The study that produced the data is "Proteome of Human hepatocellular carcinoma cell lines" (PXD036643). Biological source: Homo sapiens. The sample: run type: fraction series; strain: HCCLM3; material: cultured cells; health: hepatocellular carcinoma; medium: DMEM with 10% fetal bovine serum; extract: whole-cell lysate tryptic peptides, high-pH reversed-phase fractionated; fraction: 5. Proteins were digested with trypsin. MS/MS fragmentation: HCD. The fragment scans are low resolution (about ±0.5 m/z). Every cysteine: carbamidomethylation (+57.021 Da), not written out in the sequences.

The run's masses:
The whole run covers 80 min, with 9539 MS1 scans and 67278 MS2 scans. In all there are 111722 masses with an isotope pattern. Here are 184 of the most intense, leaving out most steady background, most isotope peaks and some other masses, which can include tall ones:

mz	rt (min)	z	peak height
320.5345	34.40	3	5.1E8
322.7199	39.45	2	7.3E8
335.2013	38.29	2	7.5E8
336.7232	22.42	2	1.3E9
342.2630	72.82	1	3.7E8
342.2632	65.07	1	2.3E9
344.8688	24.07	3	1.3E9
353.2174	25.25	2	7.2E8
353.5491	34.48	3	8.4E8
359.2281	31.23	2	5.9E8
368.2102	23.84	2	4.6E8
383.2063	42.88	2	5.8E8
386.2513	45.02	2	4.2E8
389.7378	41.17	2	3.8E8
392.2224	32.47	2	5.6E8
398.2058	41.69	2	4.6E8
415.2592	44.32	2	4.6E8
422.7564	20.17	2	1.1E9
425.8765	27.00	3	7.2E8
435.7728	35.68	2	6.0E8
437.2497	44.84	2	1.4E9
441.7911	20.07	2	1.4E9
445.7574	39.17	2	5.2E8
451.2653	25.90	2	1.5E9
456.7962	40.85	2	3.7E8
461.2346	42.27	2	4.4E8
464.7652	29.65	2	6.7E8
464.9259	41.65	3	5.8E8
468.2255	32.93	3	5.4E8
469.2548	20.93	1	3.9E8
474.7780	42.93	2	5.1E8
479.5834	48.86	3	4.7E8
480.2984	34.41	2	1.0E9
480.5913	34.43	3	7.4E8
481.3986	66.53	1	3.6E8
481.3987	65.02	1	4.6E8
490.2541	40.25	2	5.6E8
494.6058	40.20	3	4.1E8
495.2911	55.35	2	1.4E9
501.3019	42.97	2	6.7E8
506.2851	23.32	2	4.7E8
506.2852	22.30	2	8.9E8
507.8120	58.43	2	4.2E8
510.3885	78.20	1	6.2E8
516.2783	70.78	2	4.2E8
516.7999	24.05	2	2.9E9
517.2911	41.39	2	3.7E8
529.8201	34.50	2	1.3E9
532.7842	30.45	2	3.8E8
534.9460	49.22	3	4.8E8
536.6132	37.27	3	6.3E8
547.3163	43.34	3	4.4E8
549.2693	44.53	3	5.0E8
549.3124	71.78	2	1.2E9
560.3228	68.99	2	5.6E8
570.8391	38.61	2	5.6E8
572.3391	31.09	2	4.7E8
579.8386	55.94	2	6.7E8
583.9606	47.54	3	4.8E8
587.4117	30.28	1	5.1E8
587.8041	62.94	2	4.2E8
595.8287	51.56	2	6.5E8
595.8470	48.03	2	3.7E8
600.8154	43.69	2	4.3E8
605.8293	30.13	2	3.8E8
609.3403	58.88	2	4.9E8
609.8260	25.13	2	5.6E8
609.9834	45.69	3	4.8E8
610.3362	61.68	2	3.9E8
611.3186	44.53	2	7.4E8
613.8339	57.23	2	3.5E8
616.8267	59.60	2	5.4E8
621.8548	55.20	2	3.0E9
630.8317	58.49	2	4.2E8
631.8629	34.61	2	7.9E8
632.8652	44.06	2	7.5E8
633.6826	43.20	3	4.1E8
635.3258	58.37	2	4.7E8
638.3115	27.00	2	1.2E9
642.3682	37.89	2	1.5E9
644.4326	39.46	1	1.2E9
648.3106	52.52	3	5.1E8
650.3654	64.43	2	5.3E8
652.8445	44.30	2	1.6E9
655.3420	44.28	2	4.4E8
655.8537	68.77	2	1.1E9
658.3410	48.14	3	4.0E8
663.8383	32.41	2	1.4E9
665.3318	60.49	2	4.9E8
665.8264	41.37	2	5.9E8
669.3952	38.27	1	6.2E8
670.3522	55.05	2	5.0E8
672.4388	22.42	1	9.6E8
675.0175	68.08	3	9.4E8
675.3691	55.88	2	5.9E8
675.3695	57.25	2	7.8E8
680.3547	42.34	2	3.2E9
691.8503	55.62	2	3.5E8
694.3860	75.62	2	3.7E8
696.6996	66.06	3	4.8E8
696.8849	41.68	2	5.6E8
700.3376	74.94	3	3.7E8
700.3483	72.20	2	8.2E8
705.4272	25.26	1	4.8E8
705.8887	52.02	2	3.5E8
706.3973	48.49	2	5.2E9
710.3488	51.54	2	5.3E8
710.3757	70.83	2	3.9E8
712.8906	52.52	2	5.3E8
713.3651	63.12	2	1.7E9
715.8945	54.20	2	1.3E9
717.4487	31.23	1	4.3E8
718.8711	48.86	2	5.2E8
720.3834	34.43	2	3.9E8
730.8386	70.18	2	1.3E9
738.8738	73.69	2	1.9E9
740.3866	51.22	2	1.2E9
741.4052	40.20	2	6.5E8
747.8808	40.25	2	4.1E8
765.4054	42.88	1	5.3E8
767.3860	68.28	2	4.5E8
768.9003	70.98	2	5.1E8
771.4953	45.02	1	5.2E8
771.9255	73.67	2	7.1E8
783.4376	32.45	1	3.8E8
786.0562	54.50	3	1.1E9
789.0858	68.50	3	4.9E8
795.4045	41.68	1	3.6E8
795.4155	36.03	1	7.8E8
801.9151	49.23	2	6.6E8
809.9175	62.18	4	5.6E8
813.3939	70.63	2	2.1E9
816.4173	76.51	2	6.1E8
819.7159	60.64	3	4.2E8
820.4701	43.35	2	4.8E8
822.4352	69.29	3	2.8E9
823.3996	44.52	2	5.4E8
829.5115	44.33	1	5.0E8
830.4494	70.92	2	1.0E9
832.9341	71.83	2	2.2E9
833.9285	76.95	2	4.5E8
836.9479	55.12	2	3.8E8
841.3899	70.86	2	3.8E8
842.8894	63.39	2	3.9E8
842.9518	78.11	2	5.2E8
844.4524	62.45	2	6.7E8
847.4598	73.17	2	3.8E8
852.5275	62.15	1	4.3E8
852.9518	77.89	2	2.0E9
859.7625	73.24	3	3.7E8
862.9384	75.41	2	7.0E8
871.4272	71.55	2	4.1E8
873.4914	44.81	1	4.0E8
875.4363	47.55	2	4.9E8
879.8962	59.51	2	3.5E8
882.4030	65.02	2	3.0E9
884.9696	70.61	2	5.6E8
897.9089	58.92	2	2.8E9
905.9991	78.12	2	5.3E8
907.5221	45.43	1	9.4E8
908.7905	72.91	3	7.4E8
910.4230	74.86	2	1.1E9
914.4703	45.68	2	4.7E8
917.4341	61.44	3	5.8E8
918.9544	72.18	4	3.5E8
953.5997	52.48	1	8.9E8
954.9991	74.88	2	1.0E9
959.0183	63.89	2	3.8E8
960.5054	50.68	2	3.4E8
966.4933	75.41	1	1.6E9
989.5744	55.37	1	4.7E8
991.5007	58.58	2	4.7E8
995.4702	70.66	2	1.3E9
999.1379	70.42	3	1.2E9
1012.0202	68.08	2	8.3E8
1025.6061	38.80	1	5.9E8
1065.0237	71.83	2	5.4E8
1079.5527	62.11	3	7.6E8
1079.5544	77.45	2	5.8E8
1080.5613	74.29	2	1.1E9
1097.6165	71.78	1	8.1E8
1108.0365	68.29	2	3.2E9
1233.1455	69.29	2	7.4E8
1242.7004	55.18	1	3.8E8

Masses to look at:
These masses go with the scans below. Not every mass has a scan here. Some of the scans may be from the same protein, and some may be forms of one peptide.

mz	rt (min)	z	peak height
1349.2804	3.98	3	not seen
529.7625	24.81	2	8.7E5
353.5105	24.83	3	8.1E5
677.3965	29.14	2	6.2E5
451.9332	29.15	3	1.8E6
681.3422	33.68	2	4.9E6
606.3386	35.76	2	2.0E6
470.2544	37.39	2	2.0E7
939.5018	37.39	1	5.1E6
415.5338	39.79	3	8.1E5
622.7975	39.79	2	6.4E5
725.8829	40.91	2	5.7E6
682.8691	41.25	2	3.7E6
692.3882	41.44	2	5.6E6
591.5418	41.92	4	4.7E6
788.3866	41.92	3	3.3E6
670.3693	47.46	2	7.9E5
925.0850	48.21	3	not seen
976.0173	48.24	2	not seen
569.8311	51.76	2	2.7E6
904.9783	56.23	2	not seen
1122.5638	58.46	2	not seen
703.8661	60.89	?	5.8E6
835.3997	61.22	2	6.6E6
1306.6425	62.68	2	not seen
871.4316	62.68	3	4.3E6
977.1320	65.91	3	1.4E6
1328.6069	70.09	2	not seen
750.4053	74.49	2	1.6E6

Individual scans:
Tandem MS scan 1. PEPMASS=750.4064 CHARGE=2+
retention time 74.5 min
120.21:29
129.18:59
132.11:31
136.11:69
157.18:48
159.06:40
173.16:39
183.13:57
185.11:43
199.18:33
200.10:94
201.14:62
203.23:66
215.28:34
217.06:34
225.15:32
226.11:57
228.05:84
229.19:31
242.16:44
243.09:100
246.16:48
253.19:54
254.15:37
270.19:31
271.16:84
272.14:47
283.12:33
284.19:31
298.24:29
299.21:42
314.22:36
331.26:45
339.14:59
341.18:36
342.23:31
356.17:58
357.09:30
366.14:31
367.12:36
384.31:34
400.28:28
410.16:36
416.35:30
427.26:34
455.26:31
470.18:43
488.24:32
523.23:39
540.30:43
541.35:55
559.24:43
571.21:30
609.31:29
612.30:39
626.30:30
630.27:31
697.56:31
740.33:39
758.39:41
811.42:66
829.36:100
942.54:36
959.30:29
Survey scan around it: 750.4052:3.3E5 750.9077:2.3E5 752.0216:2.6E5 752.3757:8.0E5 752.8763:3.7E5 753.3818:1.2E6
Peptide candidates:
1. TGSLEAAQALQNLAL	confident, 99%
Peak identities:
* 132.11 = y1
* 159.06 = b2
* 185.11 = y2-H2O
* 203.23 = y2
* 246.16 = b3
* 298.24 = y3-H2O
* 341.18 = b4-H2O
* 488.24 = b5
* 540.30 = y5-H2O
* 559.24 = b6
* 630.27 = b7
* 758.39 = b8
* 829.36 = b9
* 942.54 = b10

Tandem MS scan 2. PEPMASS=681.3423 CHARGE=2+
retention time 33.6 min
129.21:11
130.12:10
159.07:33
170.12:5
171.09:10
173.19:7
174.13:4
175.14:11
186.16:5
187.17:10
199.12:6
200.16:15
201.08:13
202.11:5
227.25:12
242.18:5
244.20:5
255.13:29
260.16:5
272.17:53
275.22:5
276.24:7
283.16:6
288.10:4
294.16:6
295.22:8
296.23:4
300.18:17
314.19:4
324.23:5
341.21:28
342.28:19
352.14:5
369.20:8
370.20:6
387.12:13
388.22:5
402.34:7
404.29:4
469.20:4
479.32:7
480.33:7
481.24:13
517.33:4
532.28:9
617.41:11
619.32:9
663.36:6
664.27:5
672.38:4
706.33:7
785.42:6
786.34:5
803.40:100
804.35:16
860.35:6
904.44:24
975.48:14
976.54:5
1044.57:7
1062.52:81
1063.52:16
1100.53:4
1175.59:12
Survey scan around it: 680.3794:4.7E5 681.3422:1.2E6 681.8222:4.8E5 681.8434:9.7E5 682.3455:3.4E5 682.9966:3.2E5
Peptide candidates:
1. WLSATPSSGASAAR	confident, 99%
Peak identities:
* 175.14 = y1
* 272.17 = a2
* 283.16 = b2-NH3
* 300.18 = b2
* 369.20 = b3-H2O
* 387.12 = b3
* 402.34 = y9²⁺
* 404.29 = y4
* 532.28 = y6
* 619.32 = y7
* 672.38 = precursor-H2O²⁺
* 706.33 = y8
* 785.42 = y9-H2O
* 803.40 = y9
* 804.35 = y9 13C
* 904.44 = y10
* 975.48 = y11
* 976.54 = y11 13C
* 1044.57 = y12-H2O
* 1062.52 = y12
* 1063.52 = y12 13C
* 1175.59 = y13

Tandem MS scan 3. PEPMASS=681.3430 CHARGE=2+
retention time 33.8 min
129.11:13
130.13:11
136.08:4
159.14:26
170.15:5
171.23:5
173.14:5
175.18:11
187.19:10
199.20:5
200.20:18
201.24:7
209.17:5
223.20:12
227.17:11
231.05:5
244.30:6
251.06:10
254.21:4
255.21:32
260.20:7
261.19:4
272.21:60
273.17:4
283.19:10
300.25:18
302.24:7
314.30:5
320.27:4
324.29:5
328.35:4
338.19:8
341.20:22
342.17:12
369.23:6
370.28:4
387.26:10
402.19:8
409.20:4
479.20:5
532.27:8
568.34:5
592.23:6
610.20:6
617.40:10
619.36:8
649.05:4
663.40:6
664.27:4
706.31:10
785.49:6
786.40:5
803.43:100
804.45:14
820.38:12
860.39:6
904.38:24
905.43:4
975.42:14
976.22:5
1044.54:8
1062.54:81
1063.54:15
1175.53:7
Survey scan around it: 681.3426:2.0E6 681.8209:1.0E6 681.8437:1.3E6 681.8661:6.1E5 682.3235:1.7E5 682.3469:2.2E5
Same precursor as scan 2 and at about the same time. Recurring here: scan 2's y7, y8, y9, y9²⁺, y10, y11, y12 and y13.
Peptide candidates:
1. WLSATPSSGASAAR	confident, 99%
Peak identities:
* 175.18 = y1
* 272.21 = a2
* 283.19 = b2-NH3
* 300.25 = b2
* 369.23 = b3-H2O
* 387.26 = b3
* 402.19 = y9²⁺
* 532.27 = y6
* 619.36 = y7
* 706.31 = y8
* 785.49 = y9-H2O
* 803.43 = y9
* 804.45 = y9 13C
* 904.38 = y10
* 905.43 = y10 13C
* 975.42 = y11
* 976.22 = y11 13C
* 1044.54 = y12-H2O
* 1062.54 = y12
* 1063.54 = y12 13C
* 1175.53 = y13

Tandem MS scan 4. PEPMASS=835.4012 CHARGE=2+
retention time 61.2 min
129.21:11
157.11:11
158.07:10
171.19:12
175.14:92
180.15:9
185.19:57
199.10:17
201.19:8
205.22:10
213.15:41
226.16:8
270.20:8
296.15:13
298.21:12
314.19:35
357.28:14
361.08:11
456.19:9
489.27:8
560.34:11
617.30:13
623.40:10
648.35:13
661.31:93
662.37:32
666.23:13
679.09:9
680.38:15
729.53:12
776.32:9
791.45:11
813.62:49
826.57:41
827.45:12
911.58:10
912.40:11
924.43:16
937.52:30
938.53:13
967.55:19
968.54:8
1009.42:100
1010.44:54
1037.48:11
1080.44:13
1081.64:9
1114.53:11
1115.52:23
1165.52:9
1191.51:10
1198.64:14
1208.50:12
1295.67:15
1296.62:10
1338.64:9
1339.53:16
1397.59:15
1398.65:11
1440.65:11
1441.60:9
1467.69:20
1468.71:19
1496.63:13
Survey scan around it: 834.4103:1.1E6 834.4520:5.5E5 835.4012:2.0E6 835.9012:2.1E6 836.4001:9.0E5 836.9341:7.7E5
Peptide candidates:
1. LVTMQIWDTAGQER + a sodium ion in place of a proton (+21.982 Da) (site open)	tentative, 40%
Peak identities:
* 157.11 = y1-H2O
* 175.14 = y1
* 185.19 = a2
* 213.15 = b2
* 296.15 = b3-H2O
* 314.19 = b3
* 489.27 = y4
* 560.34 = y5
* 661.31 = y6
* 662.37 = y6 13C
* 679.09 = y11²⁺
* 729.53 = y12²⁺
* 826.57 = precursor-H2O²⁺
* 1009.42 = b8
* 1010.44 = b8 13C
* 1080.44 = y9-NH3
* 1208.50 = y10-NH3
* 1338.64 = a12 or y11-H2O
* 1339.53 = y11-NH3
* 1440.65 = y12-NH3
* 1441.60 = y12-NH3 13C
* 1467.69 = a13

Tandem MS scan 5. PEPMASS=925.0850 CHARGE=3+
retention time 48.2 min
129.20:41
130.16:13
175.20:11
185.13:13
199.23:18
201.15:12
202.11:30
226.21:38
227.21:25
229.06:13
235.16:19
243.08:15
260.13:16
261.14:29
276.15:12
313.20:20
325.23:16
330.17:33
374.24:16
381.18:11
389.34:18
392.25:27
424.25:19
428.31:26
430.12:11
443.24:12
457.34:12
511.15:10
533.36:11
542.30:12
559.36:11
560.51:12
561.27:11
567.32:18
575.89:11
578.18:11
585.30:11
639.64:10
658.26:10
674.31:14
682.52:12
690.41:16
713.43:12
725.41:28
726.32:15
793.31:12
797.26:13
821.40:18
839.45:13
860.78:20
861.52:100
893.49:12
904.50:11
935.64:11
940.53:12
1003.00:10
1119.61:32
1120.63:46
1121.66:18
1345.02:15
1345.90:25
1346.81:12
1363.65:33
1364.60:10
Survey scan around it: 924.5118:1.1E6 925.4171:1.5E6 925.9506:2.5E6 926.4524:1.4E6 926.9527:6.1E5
Peptide candidates:
1. SNQLFN(+0.98)GHGGHIM(+15.99)PPTQSQFGEMGGK	fairly confident, 90%
Peak identities:
* 129.20 = y1-H2O
* 185.13 = b2-NH3
* 202.11 = b2
* 261.14 = y3
* 330.17 = b3
* 374.24 = y4-H2O
* 392.25 = y4
* 443.24 = b4
* 575.89 = b11²⁺
* 578.18 = y6
* 585.30 = y11²⁺
* 682.52 = y13²⁺
* 725.41 = y7
* 726.32 = y7 13C
* 940.53 = y9
* 1363.65 = y13
* 1364.60 = y13 13C

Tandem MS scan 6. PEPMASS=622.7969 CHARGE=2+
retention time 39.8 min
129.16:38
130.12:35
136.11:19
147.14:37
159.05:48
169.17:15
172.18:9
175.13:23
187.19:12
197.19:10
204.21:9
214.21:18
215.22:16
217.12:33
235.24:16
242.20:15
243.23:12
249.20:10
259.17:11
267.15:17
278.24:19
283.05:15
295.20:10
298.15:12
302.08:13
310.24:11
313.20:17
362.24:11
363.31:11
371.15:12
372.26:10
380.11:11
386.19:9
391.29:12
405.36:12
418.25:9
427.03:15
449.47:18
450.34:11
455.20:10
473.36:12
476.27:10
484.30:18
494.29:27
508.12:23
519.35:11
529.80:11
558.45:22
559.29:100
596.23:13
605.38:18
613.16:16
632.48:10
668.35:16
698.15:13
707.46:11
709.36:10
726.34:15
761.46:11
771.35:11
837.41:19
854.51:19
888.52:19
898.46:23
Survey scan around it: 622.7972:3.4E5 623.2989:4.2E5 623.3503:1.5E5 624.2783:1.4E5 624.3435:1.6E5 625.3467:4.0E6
Peptide candidates:
1. WCHEIQIMK	confident, 99%
Peak identities:
* 129.16 = y1-H2O
* 147.14 = y1
* 278.24 = y2
* 391.29 = y3
* 484.30 = b3
* 519.35 = y4
* 613.16 = b4
* 632.48 = y5
* 726.34 = b5
* 761.46 = y6
* 837.41 = b6-NH3
* 854.51 = b6
* 898.46 = y7

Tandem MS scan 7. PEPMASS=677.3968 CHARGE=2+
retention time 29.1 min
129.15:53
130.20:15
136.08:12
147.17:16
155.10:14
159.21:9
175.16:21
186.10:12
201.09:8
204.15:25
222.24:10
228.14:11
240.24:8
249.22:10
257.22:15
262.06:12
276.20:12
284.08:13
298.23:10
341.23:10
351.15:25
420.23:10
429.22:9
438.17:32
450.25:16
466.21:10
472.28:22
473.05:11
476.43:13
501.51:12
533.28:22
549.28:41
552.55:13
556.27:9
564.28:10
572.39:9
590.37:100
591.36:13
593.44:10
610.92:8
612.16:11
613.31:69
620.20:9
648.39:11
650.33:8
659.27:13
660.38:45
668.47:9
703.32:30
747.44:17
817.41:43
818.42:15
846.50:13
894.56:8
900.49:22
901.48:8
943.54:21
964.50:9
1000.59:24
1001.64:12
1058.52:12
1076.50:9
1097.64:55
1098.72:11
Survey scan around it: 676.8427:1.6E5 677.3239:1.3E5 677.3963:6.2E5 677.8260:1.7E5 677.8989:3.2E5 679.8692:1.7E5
Peptide candidates:
1. KKPGPGEPLVFGK	confident, 99%
Peak identities:
* 129.15 = y1-H2O
* 147.17 = y1
* 186.10 = y2-H2O
* 204.15 = y2
* 240.24 = b2-NH3
* 257.22 = b2
* 351.15 = y3
* 450.25 = y4
* 472.28 = y9²⁺
* 549.28 = y11²⁺
* 613.31 = y12²⁺
* 660.38 = y6
* 668.47 = precursor-H2O²⁺
* 846.50 = y8
* 943.54 = y9
* 1000.59 = y10
* 1001.64 = y10 13C
* 1097.64 = y11
* 1098.72 = y11 13C

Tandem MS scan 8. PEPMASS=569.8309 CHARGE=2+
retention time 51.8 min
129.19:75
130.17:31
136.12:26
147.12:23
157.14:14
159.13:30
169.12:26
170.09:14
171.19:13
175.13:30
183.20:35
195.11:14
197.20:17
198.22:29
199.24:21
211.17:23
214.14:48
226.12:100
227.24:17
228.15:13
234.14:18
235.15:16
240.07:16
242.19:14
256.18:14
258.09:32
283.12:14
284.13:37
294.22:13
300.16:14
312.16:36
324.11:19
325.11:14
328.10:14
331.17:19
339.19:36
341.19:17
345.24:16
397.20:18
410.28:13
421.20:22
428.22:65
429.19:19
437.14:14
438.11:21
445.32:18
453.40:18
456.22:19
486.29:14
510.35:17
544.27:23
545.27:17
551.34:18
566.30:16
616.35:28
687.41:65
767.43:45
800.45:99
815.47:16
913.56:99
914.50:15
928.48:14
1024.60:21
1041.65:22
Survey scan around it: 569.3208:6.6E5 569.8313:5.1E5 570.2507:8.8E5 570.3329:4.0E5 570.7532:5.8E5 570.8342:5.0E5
Peptide candidates:
1. LPQNGQLQLK	fairly confident, 90%
Peak identities:
* 129.19 = y1-H2O
* 147.12 = y1
* 183.20 = a2
* 211.17 = b2
* 242.19 = y2-H2O
* 339.19 = b3
* 453.40 = b4
* 510.35 = b5
* 800.45 = y7
* 928.48 = y8

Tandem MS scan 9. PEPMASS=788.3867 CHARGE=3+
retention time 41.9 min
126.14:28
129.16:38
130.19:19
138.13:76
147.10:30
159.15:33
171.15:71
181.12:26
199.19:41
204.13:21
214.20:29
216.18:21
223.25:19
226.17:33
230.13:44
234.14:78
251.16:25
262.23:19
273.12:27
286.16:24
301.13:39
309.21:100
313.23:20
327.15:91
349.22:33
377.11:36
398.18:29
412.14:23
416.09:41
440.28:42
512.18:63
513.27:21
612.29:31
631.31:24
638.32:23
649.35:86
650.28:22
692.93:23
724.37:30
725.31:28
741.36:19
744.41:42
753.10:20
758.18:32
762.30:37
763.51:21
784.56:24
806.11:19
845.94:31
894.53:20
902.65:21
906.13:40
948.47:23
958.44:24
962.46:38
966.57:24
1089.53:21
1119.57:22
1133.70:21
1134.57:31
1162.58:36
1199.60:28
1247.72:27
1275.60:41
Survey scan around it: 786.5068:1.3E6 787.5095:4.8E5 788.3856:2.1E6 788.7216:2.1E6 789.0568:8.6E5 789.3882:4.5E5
Peptide candidates:
1. PTQIIAGDRPDNHWLHYDSK	confident, 99%
Peak identities:
* 129.16 = y1-H2O
* 147.10 = y1
* 159.15 = imm(W)
* 171.15 = a2
* 181.12 = b2-H2O
* 199.19 = b2
* 216.18 = y2-H2O
* 234.14 = y2
* 309.21 = b3-H2O
* 327.15 = b3
* 349.22 = y3
* 440.28 = b4
* 512.18 = y4
* 513.27 = y4 13C
* 649.35 = y5
* 650.28 = y5 13C
* 762.30 = y6
* 784.56 = y12²⁺
* 906.13 = y15²⁺
* 948.47 = y7
* 962.46 = y16²⁺
* 1133.70 = y19²⁺
* 1199.60 = y9

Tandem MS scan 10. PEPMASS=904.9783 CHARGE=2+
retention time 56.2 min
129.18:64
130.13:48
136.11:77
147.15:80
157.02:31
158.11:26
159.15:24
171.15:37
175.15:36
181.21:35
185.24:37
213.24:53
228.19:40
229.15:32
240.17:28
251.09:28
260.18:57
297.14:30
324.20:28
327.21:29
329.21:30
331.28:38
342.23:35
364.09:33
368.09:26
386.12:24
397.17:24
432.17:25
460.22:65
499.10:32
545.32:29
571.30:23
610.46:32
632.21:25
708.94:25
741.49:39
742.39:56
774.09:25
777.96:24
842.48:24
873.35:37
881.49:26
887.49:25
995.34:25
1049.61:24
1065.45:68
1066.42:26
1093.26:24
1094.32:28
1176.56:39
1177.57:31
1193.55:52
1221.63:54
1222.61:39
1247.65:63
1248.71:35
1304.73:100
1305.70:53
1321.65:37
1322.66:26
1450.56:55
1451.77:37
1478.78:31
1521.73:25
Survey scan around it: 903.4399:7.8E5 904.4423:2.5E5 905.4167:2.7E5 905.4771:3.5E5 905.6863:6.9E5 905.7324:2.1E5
Peptide candidates: none found

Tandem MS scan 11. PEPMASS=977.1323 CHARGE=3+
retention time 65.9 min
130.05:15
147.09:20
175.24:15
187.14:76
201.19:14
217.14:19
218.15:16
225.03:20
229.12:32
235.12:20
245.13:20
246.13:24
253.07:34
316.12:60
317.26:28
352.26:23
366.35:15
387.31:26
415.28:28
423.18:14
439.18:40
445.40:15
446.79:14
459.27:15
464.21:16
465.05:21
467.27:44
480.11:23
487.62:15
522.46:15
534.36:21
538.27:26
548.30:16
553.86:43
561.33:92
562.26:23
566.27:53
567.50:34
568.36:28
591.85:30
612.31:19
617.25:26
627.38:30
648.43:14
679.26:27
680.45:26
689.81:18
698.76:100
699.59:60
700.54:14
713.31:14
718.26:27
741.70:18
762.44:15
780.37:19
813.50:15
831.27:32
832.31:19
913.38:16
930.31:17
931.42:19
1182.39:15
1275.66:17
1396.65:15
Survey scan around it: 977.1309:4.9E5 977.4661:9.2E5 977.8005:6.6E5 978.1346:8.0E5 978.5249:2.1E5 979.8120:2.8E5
Peptide candidates:
1. TLDHVLTHGCFDIFTTEEDHPFAVK	confident, 99%
Peak identities:
* 130.05 = y1-NH3
* 147.09 = y1
* 187.14 = a2
* 229.12 = y2-NH3
* 246.13 = y2
* 317.26 = y3
* 439.18 = a4
* 459.27 = b8²⁺
* 464.21 = y4
* 467.27 = b4
* 538.27 = a5
* 548.30 = b5-H2O
* 561.33 = y5
* 562.26 = y5 13C
* 566.27 = b5
* 679.26 = b6
* 689.81 = b12-H2O²⁺
* 698.76 = b12²⁺
* 762.44 = b7-H2O
* 780.37 = b7
* 813.50 = y7
* 930.31 = b16²⁺
* 1182.39 = y20²⁺
* 1396.65 = b12

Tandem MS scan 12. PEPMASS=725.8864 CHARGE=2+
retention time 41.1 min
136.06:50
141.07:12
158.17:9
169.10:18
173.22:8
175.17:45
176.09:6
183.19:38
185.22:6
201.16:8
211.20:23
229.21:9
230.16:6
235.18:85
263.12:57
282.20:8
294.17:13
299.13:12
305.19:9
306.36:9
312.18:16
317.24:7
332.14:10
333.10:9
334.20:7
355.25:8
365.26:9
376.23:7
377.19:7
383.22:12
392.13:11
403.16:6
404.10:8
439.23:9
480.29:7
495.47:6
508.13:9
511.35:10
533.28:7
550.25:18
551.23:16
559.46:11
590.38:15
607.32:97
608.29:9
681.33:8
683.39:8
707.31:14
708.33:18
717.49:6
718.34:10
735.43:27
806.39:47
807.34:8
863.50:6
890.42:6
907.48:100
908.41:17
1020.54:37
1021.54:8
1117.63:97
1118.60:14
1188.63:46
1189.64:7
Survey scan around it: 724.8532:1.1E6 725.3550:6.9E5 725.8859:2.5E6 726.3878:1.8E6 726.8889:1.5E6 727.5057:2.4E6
Peptide candidates:
1. YVAPLTAQPATYR	confident, 99%
Peak identities:
* 158.17 = y1-NH3
* 175.17 = y1
* 235.18 = a2
* 263.12 = b2
* 334.20 = b3
* 403.16 = a4
* 439.23 = y3
* 550.25 = y10-H2O²⁺
* 559.46 = y10²⁺
* 590.38 = y5-NH3
* 607.32 = y5
* 608.29 = y5 13C
* 718.34 = y6-NH3
* 735.43 = y6
* 806.39 = y7
* 807.34 = y7 13C
* 890.42 = y8-NH3
* 907.48 = y8
* 908.41 = y8 13C
* 1020.54 = y9
* 1021.54 = y9 13C
* 1117.63 = y10
* 1118.60 = y10 13C
* 1188.63 = y11
* 1189.64 = y11 13C

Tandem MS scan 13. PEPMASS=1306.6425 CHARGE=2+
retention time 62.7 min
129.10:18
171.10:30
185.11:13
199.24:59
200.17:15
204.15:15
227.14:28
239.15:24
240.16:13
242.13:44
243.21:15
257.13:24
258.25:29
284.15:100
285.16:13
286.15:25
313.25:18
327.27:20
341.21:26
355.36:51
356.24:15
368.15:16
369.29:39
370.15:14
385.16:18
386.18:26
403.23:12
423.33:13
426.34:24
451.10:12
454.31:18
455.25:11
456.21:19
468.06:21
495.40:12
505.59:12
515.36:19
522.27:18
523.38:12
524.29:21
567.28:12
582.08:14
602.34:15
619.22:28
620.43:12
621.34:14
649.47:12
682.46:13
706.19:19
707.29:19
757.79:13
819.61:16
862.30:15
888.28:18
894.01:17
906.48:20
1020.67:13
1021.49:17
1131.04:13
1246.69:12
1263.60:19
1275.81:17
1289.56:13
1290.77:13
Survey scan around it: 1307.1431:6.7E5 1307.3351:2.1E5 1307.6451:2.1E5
Peptide candidates:
1. LIGLAVDYFDGGKDQNSLSSEQQK	confident, 99%
Peak identities:
* 129.10 = y1-H2O
* 199.24 = a2
* 227.14 = b2
* 257.13 = y2-H2O
* 284.15 = b3
* 369.29 = a4
* 385.16 = y3-H2O
* 386.18 = y3-NH3
* 403.23 = y3
* 468.06 = b5
* 567.28 = b6
* 619.22 = y5
* 682.46 = b7
* 706.19 = y6
* 819.61 = y7
* 906.48 = y8
* 1020.67 = y9
* 1263.60 = y11

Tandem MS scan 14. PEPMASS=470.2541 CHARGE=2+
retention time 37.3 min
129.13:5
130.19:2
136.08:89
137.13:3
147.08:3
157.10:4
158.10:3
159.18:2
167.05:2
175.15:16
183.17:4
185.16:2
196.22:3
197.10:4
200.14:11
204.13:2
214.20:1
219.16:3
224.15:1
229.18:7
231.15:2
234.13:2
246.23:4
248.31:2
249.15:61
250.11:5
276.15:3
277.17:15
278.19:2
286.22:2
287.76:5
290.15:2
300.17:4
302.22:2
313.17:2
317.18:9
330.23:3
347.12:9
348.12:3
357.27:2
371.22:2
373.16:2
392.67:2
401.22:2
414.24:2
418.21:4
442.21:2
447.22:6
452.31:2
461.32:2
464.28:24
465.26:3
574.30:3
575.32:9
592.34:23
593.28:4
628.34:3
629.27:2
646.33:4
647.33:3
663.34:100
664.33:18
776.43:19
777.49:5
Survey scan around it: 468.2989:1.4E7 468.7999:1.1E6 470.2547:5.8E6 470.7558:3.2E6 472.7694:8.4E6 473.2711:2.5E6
Peptide candidates:
1. YLAQFAAR	confident, 99%
Peak identities:
* 157.10 = y1-H2O
* 175.15 = y1
* 229.18 = y2-NH3
* 246.23 = y2
* 249.15 = a2
* 277.17 = b2
* 300.17 = y3-NH3
* 317.18 = y3
* 330.23 = b3-H2O
* 447.22 = y4-NH3
* 464.28 = y4
* 465.26 = y4 13C
* 574.30 = y5-H2O
* 575.32 = y5-NH3
* 592.34 = y5
* 593.28 = y5 13C
* 646.33 = y6-NH3
* 663.34 = y6
* 664.33 = y6 13C
* 776.43 = y7
* 777.49 = y7 13C

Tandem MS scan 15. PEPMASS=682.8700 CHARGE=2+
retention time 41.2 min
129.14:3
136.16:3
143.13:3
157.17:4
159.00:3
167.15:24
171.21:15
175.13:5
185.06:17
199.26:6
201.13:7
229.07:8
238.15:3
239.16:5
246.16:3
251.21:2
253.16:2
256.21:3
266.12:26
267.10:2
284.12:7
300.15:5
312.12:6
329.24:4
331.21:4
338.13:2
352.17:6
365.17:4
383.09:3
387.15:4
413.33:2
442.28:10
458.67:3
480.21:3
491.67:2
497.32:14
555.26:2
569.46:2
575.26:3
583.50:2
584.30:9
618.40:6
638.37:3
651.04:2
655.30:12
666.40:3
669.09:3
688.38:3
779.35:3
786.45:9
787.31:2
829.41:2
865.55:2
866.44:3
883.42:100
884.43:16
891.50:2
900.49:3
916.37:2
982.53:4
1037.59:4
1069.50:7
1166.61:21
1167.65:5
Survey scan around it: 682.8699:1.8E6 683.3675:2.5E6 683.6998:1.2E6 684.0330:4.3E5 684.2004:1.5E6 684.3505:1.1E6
Peptide candidates:
1. VVPSVPMASPAPGR	confident, 99%
Peak identities:
* 157.17 = y1-H2O
* 171.21 = a2
* 175.13 = y1
* 199.26 = b2
* 312.12 = y3-NH3
* 329.24 = y3
* 365.17 = b4-H2O
* 442.28 = y9²⁺
* 480.21 = y5-NH3
* 497.32 = y5
* 584.30 = y6
* 638.37 = y7-NH3
* 655.30 = y7
* 786.45 = y8
* 787.31 = y8 13C
* 866.44 = y9-NH3
* 883.42 = y9
* 884.43 = y9 13C
* 982.53 = y10
* 1069.50 = y11
* 1166.61 = y12
* 1167.65 = y12 13C

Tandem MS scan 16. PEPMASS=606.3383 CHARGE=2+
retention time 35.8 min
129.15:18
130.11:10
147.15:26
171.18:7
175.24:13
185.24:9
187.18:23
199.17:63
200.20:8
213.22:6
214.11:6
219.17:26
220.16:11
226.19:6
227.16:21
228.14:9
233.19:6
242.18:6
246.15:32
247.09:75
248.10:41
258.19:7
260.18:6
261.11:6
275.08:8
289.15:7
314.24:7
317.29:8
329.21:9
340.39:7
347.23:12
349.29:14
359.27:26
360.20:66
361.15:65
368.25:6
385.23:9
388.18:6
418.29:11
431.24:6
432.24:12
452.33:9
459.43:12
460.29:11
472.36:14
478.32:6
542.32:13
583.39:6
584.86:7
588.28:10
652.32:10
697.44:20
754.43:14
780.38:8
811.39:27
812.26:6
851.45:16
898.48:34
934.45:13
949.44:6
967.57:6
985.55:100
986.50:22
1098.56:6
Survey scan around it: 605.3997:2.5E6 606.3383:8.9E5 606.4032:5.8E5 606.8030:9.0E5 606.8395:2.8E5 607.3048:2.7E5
Peptide candidates:
1. LLSSGGPQSPLR	confident, 99%
Peak identities:
* 175.24 = y1
* 199.17 = a2
* 227.16 = b2
* 314.24 = b3
* 349.29 = y6²⁺
* 368.25 = y3-NH3
* 385.23 = y3
* 472.36 = y4
* 583.39 = y5-NH3
* 697.44 = y6
* 754.43 = y7
* 811.39 = y8
* 812.26 = y8 13C
* 898.48 = y9
* 967.57 = y10-H2O
* 985.55 = y10
* 986.50 = y10 13C
* 1098.56 = y11

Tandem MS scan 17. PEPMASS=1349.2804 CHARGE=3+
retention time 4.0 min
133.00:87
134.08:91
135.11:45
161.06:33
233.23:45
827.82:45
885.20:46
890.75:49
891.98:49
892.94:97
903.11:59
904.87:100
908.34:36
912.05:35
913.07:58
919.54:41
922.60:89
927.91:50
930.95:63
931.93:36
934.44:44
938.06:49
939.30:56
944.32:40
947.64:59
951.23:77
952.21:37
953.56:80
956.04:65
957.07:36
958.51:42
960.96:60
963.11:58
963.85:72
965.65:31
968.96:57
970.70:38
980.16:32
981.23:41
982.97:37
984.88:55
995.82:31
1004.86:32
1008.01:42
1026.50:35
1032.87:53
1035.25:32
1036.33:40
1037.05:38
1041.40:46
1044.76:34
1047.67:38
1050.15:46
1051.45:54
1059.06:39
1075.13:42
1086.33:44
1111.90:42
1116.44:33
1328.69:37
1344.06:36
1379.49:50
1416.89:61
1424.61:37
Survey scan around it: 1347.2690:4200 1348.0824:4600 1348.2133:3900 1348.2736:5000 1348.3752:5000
Peptide candidates: unassigned

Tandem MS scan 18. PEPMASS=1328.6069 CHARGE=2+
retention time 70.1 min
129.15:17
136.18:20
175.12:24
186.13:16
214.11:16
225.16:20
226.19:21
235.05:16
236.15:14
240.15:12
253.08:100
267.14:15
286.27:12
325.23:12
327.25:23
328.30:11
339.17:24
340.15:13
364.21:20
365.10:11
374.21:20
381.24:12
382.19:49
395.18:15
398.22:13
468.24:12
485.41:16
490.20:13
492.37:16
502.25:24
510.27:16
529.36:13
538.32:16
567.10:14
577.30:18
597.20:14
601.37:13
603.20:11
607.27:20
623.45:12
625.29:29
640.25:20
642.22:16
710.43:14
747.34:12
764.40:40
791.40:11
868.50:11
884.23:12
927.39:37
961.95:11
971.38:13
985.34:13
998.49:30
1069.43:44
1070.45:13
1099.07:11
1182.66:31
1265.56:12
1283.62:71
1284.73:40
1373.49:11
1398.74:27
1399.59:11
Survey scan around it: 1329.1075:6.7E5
Peptide candidates:
1. DHEKDQMTCLDTLAAYYVQQAR	confident, 99%
Peak identities:
* 136.18 = imm(Y)
* 175.12 = y1
* 225.16 = a2
* 235.05 = b2-H2O
* 253.08 = b2
* 364.21 = b3-H2O
* 374.21 = y3
* 382.19 = b3
* 502.25 = y4
* 510.27 = b4
* 597.20 = a5
* 601.37 = y5
* 607.27 = b5-H2O
* 625.29 = b5
* 747.34 = y6-NH3 or y13-H2O²⁺
* 764.40 = y6
* 884.23 = b7
* 927.39 = y7
* 985.34 = b8
* 998.49 = y8
* 1069.43 = y9
* 1070.45 = y9 13C
* 1182.66 = y10
* 1283.62 = y11
* 1284.73 = y11 13C
* 1373.49 = b11
* 1398.74 = y12
* 1399.59 = y12 13C

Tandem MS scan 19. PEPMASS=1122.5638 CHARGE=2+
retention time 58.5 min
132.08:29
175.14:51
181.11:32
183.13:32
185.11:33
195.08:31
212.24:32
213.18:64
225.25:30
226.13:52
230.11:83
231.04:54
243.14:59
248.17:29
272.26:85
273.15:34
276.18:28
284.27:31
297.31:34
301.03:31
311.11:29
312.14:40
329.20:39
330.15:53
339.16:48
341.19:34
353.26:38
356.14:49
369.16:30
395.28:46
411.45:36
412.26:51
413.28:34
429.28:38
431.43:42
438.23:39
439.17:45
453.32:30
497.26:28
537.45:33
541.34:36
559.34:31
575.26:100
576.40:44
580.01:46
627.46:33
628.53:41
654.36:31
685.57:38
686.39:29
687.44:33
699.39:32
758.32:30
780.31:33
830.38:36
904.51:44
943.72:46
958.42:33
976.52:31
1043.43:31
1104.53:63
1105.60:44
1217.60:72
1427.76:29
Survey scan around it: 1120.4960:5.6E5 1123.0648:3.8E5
Peptide candidates:
1. ETVTQLQNIIEANSQHYQK	confident, 99%
Peak identities:
* 312.14 = b3-H2O
* 330.15 = b3
* 438.23 = y3
* 559.34 = b5
* 575.26 = y4
* 576.40 = y4 13C
* 654.36 = b6-H2O
* 904.51 = y7
* 1104.53 = y9
* 1105.60 = y9 13C
* 1217.60 = y10
* 1427.76 = y12-NH3

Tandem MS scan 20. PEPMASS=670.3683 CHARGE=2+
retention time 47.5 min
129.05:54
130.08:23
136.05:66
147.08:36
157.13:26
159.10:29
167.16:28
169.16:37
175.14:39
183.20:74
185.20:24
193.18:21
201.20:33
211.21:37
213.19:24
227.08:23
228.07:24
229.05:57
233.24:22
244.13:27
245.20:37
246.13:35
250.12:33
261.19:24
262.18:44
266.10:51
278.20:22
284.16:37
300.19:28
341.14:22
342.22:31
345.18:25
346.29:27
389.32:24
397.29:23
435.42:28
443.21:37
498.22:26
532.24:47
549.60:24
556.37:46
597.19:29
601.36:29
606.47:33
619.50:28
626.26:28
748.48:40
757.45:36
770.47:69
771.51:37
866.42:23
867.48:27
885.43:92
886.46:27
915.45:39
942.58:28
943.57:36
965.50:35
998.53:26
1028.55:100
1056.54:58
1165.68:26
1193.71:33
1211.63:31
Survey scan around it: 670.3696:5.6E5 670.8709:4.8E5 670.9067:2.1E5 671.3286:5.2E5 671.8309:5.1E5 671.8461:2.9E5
Peptide candidates: none found

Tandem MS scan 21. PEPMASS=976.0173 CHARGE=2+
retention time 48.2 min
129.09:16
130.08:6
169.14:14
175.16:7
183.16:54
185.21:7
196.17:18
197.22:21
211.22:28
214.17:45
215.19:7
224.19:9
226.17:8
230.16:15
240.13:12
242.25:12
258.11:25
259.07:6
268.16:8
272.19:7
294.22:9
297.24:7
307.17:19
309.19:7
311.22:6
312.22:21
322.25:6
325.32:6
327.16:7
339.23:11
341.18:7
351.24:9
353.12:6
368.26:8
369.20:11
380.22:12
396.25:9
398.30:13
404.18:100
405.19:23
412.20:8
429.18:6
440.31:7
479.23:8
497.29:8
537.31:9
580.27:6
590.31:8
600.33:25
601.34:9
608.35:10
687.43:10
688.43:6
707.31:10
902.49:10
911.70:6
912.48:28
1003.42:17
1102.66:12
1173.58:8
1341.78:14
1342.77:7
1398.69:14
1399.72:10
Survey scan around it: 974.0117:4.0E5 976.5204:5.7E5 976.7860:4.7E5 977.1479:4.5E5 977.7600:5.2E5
Peptide candidates:
1. QIPITGPAAVTSQSPVPCK	confident, 99%
Peak identities:
* 129.09 = y1-H2O
* 214.17 = a2
* 224.19 = b2-H2O
* 242.25 = b2
* 307.17 = y2
* 311.22 = a3
* 322.25 = b3-NH3
* 339.23 = b3
* 404.18 = y3
* 405.19 = y3 13C
* 600.33 = y5
* 601.34 = y5 13C
* 687.43 = y6
* 707.31 = b7
* 902.49 = y8
* 912.48 = y18²⁺
* 1003.42 = y9
* 1102.66 = y10
* 1173.58 = y11
* 1341.78 = y13
* 1342.77 = y13 13C
* 1398.69 = y14
* 1399.72 = y14 13C

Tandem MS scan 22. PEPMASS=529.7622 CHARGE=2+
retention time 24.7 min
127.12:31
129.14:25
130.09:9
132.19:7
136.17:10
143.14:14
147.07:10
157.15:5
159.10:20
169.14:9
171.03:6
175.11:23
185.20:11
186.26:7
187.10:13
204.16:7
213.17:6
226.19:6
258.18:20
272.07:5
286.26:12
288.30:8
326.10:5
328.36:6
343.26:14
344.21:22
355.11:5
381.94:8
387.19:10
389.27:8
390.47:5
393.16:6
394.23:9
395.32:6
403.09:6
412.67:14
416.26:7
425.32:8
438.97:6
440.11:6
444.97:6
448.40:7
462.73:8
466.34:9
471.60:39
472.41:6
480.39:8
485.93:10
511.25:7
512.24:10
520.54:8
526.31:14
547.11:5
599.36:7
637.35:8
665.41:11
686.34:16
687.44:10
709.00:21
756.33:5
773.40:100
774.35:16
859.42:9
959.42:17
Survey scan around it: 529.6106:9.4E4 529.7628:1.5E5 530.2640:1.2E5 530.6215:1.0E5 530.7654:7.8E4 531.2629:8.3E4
Peptide candidates:
1. VWSCHTLR	confident, 99%
Peak identities:
* 157.15 = y1-H2O
* 159.10 = imm(W)
* 175.11 = y1
* 258.18 = a2
* 286.26 = b2
* 288.30 = y2
* 355.11 = b3-H2O
* 387.19 = y6²⁺
* 389.27 = y3
* 480.39 = y7²⁺
* 526.31 = y4
* 686.34 = y5
* 756.33 = y6-NH3
* 773.40 = y6
* 774.35 = y6 13C
* 959.42 = y7

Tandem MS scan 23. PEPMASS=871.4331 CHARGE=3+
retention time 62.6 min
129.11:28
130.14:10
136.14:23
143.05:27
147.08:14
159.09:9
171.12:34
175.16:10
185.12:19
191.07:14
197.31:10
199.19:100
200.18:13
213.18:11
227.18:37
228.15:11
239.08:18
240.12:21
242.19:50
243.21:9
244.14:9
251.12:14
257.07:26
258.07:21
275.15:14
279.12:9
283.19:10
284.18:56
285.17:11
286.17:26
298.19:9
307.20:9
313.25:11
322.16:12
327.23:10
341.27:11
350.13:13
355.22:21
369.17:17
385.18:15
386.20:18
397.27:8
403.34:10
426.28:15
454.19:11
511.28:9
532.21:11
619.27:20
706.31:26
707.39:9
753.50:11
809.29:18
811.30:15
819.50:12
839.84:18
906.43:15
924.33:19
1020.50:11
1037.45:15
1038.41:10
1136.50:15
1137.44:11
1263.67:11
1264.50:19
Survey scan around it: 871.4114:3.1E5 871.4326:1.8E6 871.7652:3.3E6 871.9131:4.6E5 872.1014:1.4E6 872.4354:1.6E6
The same neutral mass as scan 13, in a different charge state and at about the same time. Recurring here: scan 13's b3, y3, y5, y6, y7, y8, y9 and y11.
Peptide candidates:
1. LIGLAVDYFDGGKDQNSLSSEQQK	confident, 99%
Peak identities:
* 129.11 = y1-H2O
* 136.14 = imm(Y)
* 147.08 = y1
* 199.19 = a2
* 227.18 = b2
* 257.07 = y2-H2O
* 275.15 = y2
* 284.18 = b3
* 385.18 = y3-H2O
* 386.20 = y3-NH3
* 397.27 = b4
* 403.34 = y3
* 532.21 = y4
* 619.27 = y5
* 706.31 = y6
* 707.39 = y6 13C
* 753.50 = y14²⁺
* 811.30 = y15²⁺
* 819.50 = y7
* 906.43 = y8
* 1020.50 = y9
* 1263.67 = y11

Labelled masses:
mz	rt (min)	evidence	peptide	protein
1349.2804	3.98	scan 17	unknown	-
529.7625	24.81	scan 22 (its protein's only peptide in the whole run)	VWSCHTLR	WWP2 (rests on one peptide)
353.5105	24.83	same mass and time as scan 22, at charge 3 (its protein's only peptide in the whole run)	VWSCHTLR	WWP2 (rests on one peptide)
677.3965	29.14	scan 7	KKPGPGEPLVFGK	BCAT2
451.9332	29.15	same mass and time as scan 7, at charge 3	KKPGPGEPLVFGK	BCAT2
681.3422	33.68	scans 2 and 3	WLSATPSSGASAAR	DIDO1
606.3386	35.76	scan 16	LLSSGGPQSPLR	CAMSAP3
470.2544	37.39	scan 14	YLAQFAAR	EIF4G2
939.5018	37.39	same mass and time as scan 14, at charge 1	YLAQFAAR	EIF4G2
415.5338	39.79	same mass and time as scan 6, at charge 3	WCHEIQIMK	CHUK
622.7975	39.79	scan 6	WCHEIQIMK	CHUK
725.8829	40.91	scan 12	YVAPLTAQPATYR	RBM14
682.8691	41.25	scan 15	VVPSVPMASPAPGR	DIDO1
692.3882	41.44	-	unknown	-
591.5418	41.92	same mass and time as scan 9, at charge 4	PTQIIAGDRPDNHWLHYDSK	PSME4
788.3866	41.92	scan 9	PTQIIAGDRPDNHWLHYDSK	PSME4
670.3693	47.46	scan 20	unknown	-
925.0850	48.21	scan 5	SNQLFN(+0.98)GHGGHIM(+15.99)PPTQSQFGEMGGK	EIF4G2
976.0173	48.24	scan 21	QIPITGPAAVTSQSPVPCK	RMC1
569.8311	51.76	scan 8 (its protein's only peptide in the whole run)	LPQNGQLQLK	FREM1 (rests on one peptide)
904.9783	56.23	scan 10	unknown	-
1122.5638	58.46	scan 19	ETVTQLQNIIEANSQHYQK	GCC2
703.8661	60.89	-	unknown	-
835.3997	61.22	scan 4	LVTMQIWDTAGQER with a sodium ion in place of a proton (+21.982 Da); the site is not settled (only a guess)	RAB7A, if the peptide is right
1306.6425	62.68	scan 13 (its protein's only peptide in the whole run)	LIGLAVDYFDGGKDQNSLSSEQQK	LPCAT3 (rests on one peptide)
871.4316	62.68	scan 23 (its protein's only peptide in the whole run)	LIGLAVDYFDGGKDQNSLSSEQQK	LPCAT3 (rests on one peptide)
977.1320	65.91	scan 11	TLDHVLTHGCFDIFTTEEDHPFAVK	TBCD
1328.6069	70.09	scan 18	DHEKDQMTCLDTLAAYYVQQAR	CTR9
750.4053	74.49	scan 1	TGSLEAAQALQNLAL	PSME4

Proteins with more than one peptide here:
- Scans 1 and 9: 2 peptides of Proteasome activator complex subunit 4 (PSME4, Q14997). These scans cover residues 412-426 and 1235-1254 of its 1843 residues.
- Scans 2, 3 and 15: 2 peptides of Death-inducer obliterator 1 (DIDO1, Q9BTC0). These scans cover residues 599-612 and 642-655 of its 2240 residues.
- Scans 5 and 14: 2 peptides of Eukaryotic translation initiation factor 4 gamma 2 (EIF4G2, P78344). These scans cover residues 403-428 and 642-649 of its 907 residues.